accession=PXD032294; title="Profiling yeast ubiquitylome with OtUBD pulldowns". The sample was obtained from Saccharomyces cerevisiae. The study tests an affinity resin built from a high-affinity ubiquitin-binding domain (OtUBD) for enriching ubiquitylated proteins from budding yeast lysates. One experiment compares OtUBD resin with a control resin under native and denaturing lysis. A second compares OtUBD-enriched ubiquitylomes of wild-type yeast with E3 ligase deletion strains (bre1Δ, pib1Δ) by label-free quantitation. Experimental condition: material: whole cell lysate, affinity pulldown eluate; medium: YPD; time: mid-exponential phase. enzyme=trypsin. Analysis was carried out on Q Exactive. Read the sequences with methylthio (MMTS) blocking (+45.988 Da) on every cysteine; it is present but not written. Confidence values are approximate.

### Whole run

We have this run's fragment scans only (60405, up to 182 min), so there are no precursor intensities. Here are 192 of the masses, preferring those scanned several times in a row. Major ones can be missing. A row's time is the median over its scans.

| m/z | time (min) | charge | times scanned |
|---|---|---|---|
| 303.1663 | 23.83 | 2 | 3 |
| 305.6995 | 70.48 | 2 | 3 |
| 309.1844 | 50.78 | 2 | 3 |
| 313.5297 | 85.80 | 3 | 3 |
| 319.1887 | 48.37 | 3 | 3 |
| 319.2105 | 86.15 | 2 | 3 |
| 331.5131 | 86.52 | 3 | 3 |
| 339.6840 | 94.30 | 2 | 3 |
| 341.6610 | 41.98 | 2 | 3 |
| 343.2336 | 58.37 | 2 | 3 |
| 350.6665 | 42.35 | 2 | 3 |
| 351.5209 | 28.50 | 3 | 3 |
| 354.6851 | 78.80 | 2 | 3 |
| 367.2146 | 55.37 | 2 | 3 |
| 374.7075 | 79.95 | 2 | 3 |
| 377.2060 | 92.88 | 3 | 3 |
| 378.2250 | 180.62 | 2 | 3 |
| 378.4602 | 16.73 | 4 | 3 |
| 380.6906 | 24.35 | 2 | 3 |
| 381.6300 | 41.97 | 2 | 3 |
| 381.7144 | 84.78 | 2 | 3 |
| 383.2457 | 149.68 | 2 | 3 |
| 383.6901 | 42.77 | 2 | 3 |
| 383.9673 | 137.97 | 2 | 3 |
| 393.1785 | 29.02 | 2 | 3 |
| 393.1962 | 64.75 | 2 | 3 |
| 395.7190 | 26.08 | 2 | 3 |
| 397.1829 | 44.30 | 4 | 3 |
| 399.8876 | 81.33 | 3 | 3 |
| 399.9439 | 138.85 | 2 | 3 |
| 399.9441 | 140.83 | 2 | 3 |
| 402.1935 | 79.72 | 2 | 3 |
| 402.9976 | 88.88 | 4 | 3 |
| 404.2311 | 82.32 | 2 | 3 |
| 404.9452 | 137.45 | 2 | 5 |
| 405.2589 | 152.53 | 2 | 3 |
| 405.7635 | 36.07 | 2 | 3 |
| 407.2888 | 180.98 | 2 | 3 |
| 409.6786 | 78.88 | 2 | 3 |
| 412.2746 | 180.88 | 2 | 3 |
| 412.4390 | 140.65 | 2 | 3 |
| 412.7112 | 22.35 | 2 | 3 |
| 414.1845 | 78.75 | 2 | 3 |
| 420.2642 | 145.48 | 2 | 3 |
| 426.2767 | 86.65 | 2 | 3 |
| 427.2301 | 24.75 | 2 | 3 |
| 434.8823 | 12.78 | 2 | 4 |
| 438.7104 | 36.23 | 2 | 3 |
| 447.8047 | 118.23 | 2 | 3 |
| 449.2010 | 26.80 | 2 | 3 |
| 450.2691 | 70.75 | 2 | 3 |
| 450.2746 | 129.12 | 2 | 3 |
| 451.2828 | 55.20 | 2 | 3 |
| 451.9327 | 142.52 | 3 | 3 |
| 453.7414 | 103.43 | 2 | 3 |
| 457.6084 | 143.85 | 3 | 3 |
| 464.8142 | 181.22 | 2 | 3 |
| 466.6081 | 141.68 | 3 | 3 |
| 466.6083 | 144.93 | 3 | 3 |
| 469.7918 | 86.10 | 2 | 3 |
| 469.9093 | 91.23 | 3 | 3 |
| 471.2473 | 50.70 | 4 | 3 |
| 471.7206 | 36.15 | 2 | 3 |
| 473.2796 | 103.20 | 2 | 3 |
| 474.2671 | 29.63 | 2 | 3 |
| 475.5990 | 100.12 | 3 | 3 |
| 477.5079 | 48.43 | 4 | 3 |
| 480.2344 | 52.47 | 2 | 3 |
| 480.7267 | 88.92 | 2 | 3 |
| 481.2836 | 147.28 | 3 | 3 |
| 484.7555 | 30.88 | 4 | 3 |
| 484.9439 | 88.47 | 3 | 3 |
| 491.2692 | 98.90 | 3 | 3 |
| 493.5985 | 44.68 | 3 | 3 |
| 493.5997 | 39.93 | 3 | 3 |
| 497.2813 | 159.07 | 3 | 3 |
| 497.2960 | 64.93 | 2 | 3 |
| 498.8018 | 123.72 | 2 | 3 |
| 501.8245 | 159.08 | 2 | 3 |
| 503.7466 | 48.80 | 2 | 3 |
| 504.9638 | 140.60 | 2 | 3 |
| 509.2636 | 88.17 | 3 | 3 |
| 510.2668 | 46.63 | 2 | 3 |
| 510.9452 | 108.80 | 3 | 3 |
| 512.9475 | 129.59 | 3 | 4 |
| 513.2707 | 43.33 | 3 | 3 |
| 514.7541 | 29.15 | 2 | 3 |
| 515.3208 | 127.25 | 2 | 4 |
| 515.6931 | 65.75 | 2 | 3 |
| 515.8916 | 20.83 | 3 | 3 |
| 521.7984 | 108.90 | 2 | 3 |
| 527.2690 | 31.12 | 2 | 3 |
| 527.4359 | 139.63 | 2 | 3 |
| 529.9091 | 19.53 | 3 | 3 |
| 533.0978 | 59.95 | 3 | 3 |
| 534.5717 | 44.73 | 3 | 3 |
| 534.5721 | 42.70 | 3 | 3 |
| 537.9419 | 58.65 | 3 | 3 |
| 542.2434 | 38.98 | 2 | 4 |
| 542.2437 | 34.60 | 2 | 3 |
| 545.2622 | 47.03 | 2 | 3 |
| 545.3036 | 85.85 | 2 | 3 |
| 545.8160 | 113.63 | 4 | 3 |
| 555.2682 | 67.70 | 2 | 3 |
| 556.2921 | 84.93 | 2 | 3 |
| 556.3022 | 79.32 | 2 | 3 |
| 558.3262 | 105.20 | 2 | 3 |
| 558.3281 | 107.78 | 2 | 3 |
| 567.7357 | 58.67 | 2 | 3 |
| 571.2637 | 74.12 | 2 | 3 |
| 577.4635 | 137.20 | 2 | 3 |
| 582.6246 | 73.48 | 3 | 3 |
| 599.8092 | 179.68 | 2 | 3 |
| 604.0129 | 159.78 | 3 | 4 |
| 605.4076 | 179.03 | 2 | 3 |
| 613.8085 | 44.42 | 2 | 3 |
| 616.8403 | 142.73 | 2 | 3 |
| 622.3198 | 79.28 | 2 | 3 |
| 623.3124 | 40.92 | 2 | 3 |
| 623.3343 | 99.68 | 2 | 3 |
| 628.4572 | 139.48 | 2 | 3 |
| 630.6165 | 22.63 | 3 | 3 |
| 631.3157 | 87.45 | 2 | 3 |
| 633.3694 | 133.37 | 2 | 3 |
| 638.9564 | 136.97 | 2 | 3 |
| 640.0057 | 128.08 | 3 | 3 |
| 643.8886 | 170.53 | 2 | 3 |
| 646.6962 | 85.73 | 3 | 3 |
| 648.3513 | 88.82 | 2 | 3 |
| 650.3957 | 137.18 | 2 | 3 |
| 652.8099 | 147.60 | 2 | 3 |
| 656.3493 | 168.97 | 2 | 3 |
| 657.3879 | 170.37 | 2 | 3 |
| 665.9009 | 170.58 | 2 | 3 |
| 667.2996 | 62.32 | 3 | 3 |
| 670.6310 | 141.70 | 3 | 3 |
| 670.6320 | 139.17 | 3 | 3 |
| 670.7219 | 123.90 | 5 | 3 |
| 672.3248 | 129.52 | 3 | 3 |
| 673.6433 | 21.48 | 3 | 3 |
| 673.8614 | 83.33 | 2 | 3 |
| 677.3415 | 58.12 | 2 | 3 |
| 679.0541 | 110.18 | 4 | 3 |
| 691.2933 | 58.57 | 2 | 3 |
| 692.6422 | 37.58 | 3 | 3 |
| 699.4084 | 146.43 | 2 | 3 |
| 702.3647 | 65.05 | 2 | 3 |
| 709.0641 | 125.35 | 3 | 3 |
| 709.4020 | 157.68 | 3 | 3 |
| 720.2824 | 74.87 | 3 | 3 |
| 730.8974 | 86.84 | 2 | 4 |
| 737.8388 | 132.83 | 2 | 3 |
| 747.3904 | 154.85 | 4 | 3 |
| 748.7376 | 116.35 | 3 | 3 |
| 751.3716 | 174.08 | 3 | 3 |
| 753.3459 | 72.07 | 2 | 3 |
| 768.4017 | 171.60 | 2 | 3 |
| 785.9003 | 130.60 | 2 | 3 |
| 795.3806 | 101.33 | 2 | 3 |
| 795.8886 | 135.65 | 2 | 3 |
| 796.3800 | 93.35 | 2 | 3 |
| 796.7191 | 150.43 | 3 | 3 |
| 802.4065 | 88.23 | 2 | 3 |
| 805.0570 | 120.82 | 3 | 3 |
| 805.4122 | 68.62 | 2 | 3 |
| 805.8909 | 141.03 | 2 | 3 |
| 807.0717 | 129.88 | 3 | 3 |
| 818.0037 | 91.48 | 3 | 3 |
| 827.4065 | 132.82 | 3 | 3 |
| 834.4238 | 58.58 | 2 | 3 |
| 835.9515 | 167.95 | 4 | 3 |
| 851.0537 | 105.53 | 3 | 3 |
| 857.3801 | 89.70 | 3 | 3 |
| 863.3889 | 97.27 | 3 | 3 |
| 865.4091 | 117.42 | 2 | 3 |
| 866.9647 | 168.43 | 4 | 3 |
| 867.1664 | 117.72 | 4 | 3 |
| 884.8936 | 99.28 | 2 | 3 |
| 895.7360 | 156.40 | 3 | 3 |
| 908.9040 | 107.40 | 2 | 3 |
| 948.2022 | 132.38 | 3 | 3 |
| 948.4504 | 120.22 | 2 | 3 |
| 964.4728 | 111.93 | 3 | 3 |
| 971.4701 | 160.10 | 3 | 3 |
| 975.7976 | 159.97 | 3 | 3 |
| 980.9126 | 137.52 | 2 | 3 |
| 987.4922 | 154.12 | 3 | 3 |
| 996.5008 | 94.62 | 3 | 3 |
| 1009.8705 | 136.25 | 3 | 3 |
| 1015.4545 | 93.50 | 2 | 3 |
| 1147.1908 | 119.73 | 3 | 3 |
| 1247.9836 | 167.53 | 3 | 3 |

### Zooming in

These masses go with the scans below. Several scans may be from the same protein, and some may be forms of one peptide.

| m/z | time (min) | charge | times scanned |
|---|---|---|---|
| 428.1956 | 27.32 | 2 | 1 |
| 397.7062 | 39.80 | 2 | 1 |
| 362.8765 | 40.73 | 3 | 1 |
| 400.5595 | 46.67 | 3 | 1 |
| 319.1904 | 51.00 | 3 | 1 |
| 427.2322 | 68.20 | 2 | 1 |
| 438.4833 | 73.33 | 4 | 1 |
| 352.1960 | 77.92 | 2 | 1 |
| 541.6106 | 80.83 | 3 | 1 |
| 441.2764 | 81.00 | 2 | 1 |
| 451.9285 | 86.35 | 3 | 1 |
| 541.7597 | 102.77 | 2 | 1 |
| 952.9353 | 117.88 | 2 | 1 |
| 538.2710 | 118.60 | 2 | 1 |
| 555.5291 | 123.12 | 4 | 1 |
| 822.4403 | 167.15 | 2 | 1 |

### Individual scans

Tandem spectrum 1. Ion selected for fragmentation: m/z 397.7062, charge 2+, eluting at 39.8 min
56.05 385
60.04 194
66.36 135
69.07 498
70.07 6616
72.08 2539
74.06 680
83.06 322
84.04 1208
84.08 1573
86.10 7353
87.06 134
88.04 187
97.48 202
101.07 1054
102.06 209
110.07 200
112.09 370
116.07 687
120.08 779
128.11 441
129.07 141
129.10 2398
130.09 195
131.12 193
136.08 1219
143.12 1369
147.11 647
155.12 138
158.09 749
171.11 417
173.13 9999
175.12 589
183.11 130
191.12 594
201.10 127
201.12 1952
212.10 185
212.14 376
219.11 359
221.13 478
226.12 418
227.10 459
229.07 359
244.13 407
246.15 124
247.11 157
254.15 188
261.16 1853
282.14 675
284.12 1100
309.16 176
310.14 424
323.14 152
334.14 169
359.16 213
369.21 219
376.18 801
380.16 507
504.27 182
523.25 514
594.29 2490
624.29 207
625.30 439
Explained peaks:
mz,ion
147.11,y1 +K
261.16,y2 +N
376.18,y3 +D
523.25,y4 +F
594.29,y5 +A
201.12,b2 +TV
129.10,y1-H2O
130.09,y1-NH3
244.13,y2-NH3
359.16,y3-NH3
183.11,b2-H2O
254.15,b3-H2O
74.06,a1
173.13,a2
334.14,int. AFD
72.08,immonium V
84.08,immonium K-NH3
87.06,immonium N
88.04,immonium D
120.08,immonium F
Call: TVAFDNK 99%
Protein: 25S rRNA (adenine(645)-N(1))-methyltransferase (RRP8, P38961)

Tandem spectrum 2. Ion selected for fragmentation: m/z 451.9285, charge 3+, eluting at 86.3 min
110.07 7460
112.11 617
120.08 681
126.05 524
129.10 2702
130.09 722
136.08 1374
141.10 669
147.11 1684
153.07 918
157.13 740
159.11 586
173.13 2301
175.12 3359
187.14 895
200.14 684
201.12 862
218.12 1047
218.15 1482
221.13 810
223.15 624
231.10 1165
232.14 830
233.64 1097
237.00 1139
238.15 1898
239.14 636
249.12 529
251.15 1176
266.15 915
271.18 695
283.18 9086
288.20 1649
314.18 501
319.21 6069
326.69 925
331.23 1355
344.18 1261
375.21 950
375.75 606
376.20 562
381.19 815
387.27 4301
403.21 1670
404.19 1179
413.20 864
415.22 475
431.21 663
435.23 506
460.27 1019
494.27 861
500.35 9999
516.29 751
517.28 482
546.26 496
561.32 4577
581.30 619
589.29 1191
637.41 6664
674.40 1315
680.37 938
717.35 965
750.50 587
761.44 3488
Explained peaks:
mz,ion
147.11,y1 +K
218.15,y2 +A
331.23,y3 +L
460.27,y4 +E
561.32,y5 +T
674.40,y6 +I
761.44,y7 +S
381.19,b3 +HKD
494.27,b4 +L
680.37,b6 +VS
129.10,y1-H2O
130.09,y1-NH3
200.14,y2-H2O
201.12,y2-NH3
344.18,int. ITE
415.22,int. DLVS
431.21,int. SITE
110.07,immonium H
Call: HKDLVSITELAK 99%
Protein: Kynurenine 3-monooxygenase (BNA4, P38169)

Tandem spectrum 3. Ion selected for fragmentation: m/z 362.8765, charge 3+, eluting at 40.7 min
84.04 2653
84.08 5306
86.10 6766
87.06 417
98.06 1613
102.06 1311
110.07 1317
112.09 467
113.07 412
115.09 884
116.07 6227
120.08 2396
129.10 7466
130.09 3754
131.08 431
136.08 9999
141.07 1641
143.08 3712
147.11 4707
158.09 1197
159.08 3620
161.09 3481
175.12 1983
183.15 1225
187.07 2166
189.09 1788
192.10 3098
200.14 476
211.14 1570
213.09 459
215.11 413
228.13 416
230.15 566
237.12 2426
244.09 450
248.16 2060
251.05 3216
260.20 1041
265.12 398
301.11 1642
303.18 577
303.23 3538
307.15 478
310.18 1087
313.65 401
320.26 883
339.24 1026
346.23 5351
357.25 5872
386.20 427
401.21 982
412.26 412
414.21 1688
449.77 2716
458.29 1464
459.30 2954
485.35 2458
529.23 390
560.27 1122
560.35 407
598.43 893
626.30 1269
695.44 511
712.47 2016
Explained peaks:
mz,ion
147.11,y1 +K
260.20,y2 +L
357.25,y3 +P
485.35,y4 +K
598.43,y5 +I
712.47,y6 +N
449.77,y8²⁺ +GE
189.09,b2 +ST
129.10,y1-H2O
130.09,y1-NH3
339.24,y3-H2O
695.44,y6-NH3
412.26,y7-H2O²⁺
161.09,a2
301.11,int. GEN
84.04,immonium E-H2O
84.08,immonium K-NH3
86.10,immonium L/I
87.06,immonium N
102.06,immonium E
Call: STGENIKPLK 99%
Protein: Putative glucokinase-2 (EMI2, Q04409)

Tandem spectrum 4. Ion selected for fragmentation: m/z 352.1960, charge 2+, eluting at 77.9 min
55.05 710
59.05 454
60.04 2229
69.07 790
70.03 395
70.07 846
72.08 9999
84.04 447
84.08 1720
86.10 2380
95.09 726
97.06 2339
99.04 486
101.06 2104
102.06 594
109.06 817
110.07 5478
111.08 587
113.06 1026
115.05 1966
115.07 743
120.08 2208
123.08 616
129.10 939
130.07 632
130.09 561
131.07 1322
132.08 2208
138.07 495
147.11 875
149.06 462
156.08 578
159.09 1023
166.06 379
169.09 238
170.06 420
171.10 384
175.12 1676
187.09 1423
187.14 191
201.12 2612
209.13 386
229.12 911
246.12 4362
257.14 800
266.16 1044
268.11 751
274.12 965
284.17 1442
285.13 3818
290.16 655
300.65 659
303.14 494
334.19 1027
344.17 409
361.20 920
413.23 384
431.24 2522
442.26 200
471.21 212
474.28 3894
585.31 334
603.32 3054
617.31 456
Explained peaks: no assignments
Call: unassigned

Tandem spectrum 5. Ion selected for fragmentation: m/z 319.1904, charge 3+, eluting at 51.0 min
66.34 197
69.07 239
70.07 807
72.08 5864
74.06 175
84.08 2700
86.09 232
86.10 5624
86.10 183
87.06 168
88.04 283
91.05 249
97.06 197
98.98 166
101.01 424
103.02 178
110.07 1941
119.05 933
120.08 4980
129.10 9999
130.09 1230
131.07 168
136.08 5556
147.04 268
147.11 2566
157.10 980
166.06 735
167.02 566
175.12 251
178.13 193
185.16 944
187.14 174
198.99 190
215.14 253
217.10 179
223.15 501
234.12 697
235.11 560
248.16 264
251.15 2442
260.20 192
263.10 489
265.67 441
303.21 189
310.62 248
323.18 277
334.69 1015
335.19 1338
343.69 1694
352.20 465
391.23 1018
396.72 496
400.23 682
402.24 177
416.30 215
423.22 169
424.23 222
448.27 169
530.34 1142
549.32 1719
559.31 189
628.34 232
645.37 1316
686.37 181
Explained peaks:
mz,ion
147.11,y1 +K
74.06,y1²⁺
248.16,y2 +T
335.19,y3 +S
448.27,y4 +L
549.32,y5 +T
686.37,y6 +H
343.69,y6²⁺
400.23,y7²⁺ +L
157.10,b2 +GV
130.09,y1-NH3
334.69,y6-H2O²⁺
391.23,y7-H2O²⁺
129.10,a2
187.14,int. TL-CO
215.14,int. TL
223.15,int. LH-CO
251.15,int. LH
352.20,int. LHT
72.08,immonium V
84.08,immonium K-NH3
86.10,immonium L/I
110.07,immonium H
Call: GVLHTLSTK 99%
Protein: Nucleoporin NUP157 (NUP157, P40064)

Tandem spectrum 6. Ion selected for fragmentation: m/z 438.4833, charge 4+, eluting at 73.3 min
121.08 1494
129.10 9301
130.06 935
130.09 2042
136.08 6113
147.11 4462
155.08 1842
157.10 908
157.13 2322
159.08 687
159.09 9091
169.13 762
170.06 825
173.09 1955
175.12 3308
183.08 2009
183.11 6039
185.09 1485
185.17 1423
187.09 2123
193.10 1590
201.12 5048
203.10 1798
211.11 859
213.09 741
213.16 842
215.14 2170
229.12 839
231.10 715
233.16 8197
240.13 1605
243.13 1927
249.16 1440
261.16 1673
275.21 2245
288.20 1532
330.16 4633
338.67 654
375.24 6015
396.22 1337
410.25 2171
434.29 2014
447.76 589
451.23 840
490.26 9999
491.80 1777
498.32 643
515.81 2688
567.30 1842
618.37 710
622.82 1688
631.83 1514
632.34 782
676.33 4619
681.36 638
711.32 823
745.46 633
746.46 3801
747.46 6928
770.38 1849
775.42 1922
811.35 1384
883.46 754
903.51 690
Explained peaks:
mz,ion
147.11,y1 +K
275.21,y2 +K
775.42,y6
903.51,y7 +K
567.30,y9²⁺ +TE
631.83,y10²⁺ +E
681.36,y11²⁺ +V
261.16,b2 +FI
129.10,y1-H2O
130.09,y1-NH3
622.82,y10-H2O²⁺
233.16,a2
Call: FIEVETEKEELEKK 99%
Protein: 25S rRNA (adenine(645)-N(1))-methyltransferase (RRP8, P38961)

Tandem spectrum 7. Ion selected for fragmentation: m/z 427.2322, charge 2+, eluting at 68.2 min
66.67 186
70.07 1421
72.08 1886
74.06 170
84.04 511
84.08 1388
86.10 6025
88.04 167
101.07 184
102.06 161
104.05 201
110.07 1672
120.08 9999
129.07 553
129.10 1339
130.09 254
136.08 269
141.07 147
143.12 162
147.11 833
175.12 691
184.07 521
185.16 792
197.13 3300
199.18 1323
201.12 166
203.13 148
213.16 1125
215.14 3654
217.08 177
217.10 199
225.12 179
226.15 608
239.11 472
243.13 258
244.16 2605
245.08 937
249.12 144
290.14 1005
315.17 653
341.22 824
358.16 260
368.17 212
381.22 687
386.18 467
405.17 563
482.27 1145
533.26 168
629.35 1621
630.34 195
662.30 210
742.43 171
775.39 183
Explained peaks:
mz,ion
147.11,y1 +K
244.16,y2 +P
381.22,y3 +H
482.27,y4 +T
629.35,y5 +F
315.17,y5²⁺
742.43,y6 +I
225.12,b2 +[Gln->pyro-Glu]-QI
129.10,y1-H2O
130.09,y1-NH3
226.15,y2-H2O
84.04,a1
197.13,a2
239.11,int. TH
249.12,int. FT
368.17,int. FTH-H2O
386.18,int. FTH
70.07,immonium P
74.06,immonium T
84.08,immonium K-NH3
86.10,immonium L/I
101.07,immonium Q
110.07,immonium H
120.08,immonium F
Call: [Gln->pyro-Glu]-QIFTHPK 99%
Protein: Actin-like protein ARP9 (ARP9, Q05123)

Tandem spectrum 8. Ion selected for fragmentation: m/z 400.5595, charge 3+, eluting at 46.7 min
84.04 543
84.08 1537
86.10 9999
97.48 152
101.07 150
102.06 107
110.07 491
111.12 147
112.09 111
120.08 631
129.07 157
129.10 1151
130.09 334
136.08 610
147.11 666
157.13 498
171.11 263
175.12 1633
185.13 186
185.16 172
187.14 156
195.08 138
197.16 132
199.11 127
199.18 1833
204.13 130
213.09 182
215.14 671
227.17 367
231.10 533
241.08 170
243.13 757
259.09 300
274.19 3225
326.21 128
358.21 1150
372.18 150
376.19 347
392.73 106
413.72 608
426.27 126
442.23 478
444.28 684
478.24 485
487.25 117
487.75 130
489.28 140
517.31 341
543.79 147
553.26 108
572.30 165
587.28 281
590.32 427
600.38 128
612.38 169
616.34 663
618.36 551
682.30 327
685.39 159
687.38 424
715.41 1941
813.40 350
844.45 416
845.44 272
Explained peaks:
mz,ion
175.12,y1 +R
274.19,y2 +V
517.31,y4 +KD
618.36,y5 +T
715.41,y6 +P
358.21,y6²⁺
844.45,y7 +E
487.25,y8²⁺ +E
543.79,y9²⁺ +I
227.17,b2 +II
413.72,y7-H2O²⁺
478.24,y8-H2O²⁺
199.18,a2
171.11,int. PT-CO
199.11,int. PT
215.14,int. IE-CO
231.10,int. EE-CO
241.08,int. EE-H2O
243.13,int. IE
259.09,int. EE
372.18,int. IEE
442.23,int. PTKD
84.04,immonium E-H2O
84.08,immonium K-NH3
86.10,immonium L/I
102.06,immonium E
112.09,immonium R-NH3
Call: IIEEPTKDVR 99%
Protein: Uncharacterized protein YGR266W (YGR266W, P53326)

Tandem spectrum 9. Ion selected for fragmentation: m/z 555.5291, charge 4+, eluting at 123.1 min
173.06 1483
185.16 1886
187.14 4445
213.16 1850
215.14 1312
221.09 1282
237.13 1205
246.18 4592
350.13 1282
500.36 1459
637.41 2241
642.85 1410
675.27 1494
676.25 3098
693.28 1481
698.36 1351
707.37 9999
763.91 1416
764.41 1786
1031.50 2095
Explained peaks:
mz,ion
246.18,y2 +VK
642.85,y11²⁺
707.37,y12²⁺ +E
763.91,y13²⁺ +I
221.09,b2 +YG
350.13,b3 +E
693.28,b7
698.36,y12-H2O²⁺
675.27,b7-H2O
676.25,b7-NH3
187.14,int. TI-CO
215.14,int. TI
237.13,int. HV
764.41,y13²⁺ isotope
Call: YGEAGNTIESELRDVTTHVK 90%
Protein: Nucleoporin NUP157 (NUP157, P40064)

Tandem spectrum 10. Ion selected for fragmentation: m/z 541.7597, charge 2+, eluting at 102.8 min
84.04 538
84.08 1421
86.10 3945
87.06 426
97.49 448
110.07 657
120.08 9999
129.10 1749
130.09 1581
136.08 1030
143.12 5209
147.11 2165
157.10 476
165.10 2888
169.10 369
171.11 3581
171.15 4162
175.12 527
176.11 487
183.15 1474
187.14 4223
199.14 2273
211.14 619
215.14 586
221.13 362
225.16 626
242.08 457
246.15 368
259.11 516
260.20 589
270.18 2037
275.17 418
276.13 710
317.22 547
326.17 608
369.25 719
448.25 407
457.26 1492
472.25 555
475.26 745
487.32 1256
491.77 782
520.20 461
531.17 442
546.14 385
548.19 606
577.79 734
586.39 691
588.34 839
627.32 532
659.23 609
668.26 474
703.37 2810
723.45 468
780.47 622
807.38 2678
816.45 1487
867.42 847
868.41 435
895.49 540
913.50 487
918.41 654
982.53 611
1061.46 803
Explained peaks:
mz,ion
147.11,y1 +K
260.20,y2 +I
487.32,y4 +NL
807.38,y7 +GCN
276.13,b2 +FQ
129.10,y1-H2O
130.09,y1-NH3
259.11,b2-NH3
84.04,immonium Q-NH3
84.08,immonium K-NH3
86.10,immonium L/I
87.06,immonium N
120.08,immonium F
Call: FQGCNNLIK 99%
Protein: Actin-like protein ARP9 (ARP9, Q05123)

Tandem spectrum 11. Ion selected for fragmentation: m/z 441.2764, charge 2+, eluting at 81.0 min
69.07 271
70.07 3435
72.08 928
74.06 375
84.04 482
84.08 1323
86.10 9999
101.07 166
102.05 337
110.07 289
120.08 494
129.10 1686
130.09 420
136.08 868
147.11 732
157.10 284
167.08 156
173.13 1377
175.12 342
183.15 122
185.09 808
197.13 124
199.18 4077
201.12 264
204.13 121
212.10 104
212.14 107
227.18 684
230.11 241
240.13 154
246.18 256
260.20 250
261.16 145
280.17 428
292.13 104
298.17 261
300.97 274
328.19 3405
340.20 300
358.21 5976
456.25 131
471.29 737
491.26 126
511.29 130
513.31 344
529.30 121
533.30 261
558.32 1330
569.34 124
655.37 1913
Explained peaks:
mz,ion
147.11,y1 +K
204.13,y2 +G
261.16,y3 +G
358.21,y4 +P
471.29,y5 +I
558.32,y6 +S
655.37,y7 +P
328.19,y7²⁺
227.18,b2 +LI
129.10,y1-H2O
130.09,y1-NH3
340.20,y4-H2O
199.18,a2
157.10,int. PS-CO
167.08,int. PS-H2O
173.13,int. SI-CO
185.09,int. PS
201.12,int. SI
212.10,int. PGG
280.17,int. IPS-H2O
298.17,int. IPS
70.07,immonium P
84.08,immonium K-NH3
86.10,immonium L/I
Call: LIPSIPGGK 99%
Protein: Nucleoporin NUP157 (NUP157, P40064)

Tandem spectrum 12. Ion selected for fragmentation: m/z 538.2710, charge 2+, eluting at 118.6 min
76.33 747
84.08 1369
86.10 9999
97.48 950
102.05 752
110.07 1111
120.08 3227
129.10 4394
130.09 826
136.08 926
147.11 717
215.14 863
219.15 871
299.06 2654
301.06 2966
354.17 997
Explained peaks:
mz,ion
147.11,y1 +K
215.14,b2 +TL
129.10,y1-H2O
130.09,y1-NH3
84.08,immonium K-NH3
86.10,immonium L/I
102.05,immonium E
Call: TLGDEERQK 30%
Protein: AP-1 accessory protein LAA1 (LAA1, P39526), if the peptide is right

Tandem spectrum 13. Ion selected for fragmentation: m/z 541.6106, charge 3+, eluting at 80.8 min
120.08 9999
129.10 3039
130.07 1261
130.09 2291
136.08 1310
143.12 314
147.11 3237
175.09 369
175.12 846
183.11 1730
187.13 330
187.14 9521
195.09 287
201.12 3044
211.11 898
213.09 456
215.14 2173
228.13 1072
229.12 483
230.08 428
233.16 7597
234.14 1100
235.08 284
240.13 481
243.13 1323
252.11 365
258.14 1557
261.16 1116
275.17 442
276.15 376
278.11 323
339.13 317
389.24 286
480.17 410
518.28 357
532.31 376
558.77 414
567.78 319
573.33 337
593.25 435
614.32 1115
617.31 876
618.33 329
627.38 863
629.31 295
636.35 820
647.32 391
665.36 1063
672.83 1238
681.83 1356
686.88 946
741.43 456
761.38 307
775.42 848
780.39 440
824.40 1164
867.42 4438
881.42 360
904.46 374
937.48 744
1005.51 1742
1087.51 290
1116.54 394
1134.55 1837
Compared with scan 6, the neutral mass is about 128.09 Da lighter. Shared peaks include that scan's b2 and y1. Moved by the same mass, divided by the ion's charge: that scan's y6 to 647.32 (y5 here), y7 to 775.42 (y6 here), y10²⁺ to 567.78 (y9²⁺ here), y11²⁺ to 617.31 (y10²⁺ here).
Explained peaks:
mz,ion
147.11,y1 +K
276.15,y2 +E
389.24,y3 +L
518.28,y4 +E
647.32,y5 +E
775.42,y6 +K
904.46,y7 +E
1005.51,y8 +T
1134.55,y9 +E
567.78,y9²⁺
617.31,y10²⁺ +V
681.83,y11²⁺ +E
261.16,b2 +FI
129.10,y1-H2O
130.09,y1-NH3
258.14,y2-H2O
629.31,y5-H2O
1116.54,y9-H2O
558.77,y9-H2O²⁺
672.83,y11-H2O²⁺
233.16,a2
201.12,int. EV-CO
211.11,int. EV-H2O
215.14,int. IE-CO
229.12,int. EV
243.13,int. IE
120.08,immonium F
Call: FIEVETEKEELEK 99%
Protein: 25S rRNA (adenine(645)-N(1))-methyltransferase (RRP8, P38961)

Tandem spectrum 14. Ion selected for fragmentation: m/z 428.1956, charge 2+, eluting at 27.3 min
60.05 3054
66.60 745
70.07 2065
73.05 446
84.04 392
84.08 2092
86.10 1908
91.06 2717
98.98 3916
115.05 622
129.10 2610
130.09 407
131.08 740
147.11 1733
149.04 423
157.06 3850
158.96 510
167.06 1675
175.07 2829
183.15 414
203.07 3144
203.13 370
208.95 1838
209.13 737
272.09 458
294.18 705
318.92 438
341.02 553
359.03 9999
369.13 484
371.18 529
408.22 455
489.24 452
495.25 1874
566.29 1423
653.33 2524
Explained peaks:
mz,ion
147.11,y1 +K
294.18,y2 +F
408.22,y3 +N
495.25,y4 +S
566.29,y5 +A
653.33,y6 +S
203.07,b2 +SD
129.10,y1-H2O
130.09,y1-NH3
272.09,b3-H2O
60.05,a1
175.07,a2
84.08,immonium K-NH3
Call: SDSASNFK 99%
Protein: AP-1 accessory protein LAA1 (LAA1, P39526)

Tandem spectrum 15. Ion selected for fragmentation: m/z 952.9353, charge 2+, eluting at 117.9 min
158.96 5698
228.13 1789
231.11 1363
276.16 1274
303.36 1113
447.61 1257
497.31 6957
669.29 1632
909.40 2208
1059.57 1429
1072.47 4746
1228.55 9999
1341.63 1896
Explained peaks:
mz,ion
276.16,y2 +TR
909.40,y8
1072.47,y9 +Y
1228.55,y11 +GV
1341.63,y12 +I
231.11,b2-H2O
Call: FTEGEIGVYGFANDETR 90%
Protein: AP-1 accessory protein LAA1 (LAA1, P39526)

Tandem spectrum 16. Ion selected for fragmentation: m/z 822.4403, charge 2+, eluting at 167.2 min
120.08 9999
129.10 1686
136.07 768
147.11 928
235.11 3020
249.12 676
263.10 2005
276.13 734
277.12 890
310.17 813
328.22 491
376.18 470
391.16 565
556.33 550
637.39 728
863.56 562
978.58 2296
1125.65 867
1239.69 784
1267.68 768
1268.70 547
Explained peaks:
mz,ion
147.11,y1 +K
310.17,y2 +Y
637.39,y5 +TLL
863.56,y7 +LL
978.58,y8 +D
1125.65,y9 +F
1239.69,y10 +N
276.13,b3 +GAF
129.10,y1-H2O
235.11,int. FD-CO
249.12,int. FE-CO
263.10,int. FD
277.12,int. FE
328.22,int. LLT
376.18,int. FDL
391.16,int. FEN
120.08,immonium F
136.07,immonium Y
Call: GAFENFDLLTLLYK 99%
Protein: AP-1 accessory protein LAA1 (LAA1, P39526)

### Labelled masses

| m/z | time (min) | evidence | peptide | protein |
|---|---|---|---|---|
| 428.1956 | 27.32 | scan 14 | SDSASNFK | LAA1 |
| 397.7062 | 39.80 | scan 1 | TVAFDNK | RRP8 |
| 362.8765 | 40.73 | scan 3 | STGENIKPLK | EMI2 |
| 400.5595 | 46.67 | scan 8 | IIEEPTKDVR | YGR266W |
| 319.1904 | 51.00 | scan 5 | GVLHTLSTK | NUP157 |
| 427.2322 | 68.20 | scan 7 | [Gln->pyro-Glu]-QIFTHPK | ARP9 |
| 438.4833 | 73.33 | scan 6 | FIEVETEKEELEKK | RRP8 |
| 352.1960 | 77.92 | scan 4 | unassigned | - |
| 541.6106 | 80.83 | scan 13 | FIEVETEKEELEK | RRP8 |
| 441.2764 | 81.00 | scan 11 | LIPSIPGGK | NUP157 |
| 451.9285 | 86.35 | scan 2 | HKDLVSITELAK | BNA4 |
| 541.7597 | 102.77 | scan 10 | FQGCNNLIK | ARP9 |
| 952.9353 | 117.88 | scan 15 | FTEGEIGVYGFANDETR | LAA1 |
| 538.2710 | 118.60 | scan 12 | TLGDEERQK (only a guess) | LAA1, if the peptide is right |
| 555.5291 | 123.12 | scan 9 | YGEAGNTIESELRDVTTHVK | NUP157 |
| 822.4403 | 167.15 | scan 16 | GAFENFDLLTLLYK | LAA1 |

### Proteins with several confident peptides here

- Scans 1, 6 and 13: 3 peptides of 25S rRNA (adenine(645)-N(1))-methyltransferase (RRP8, P38961). These scans cover residues 15-21 and 360-373 of its 392 residues.
- Scans 5, 9 and 11: 3 peptides of Nucleoporin NUP157 (NUP157, P40064). These scans cover residues 62-81, 317-325 and 352-360 of its 1391 residues.
- Scans 7 and 10: 2 peptides of Actin-like protein ARP9 (ARP9, Q05123). These scans cover residues 299-307 and 438-444 of its 467 residues.
- Scans 14, 15 and 16: 3 peptides of AP-1 accessory protein LAA1 (LAA1, P39526). These scans cover residues 275-291, 428-435 and 1198-1211 of its 2014 residues. Scan 12 may belong here too.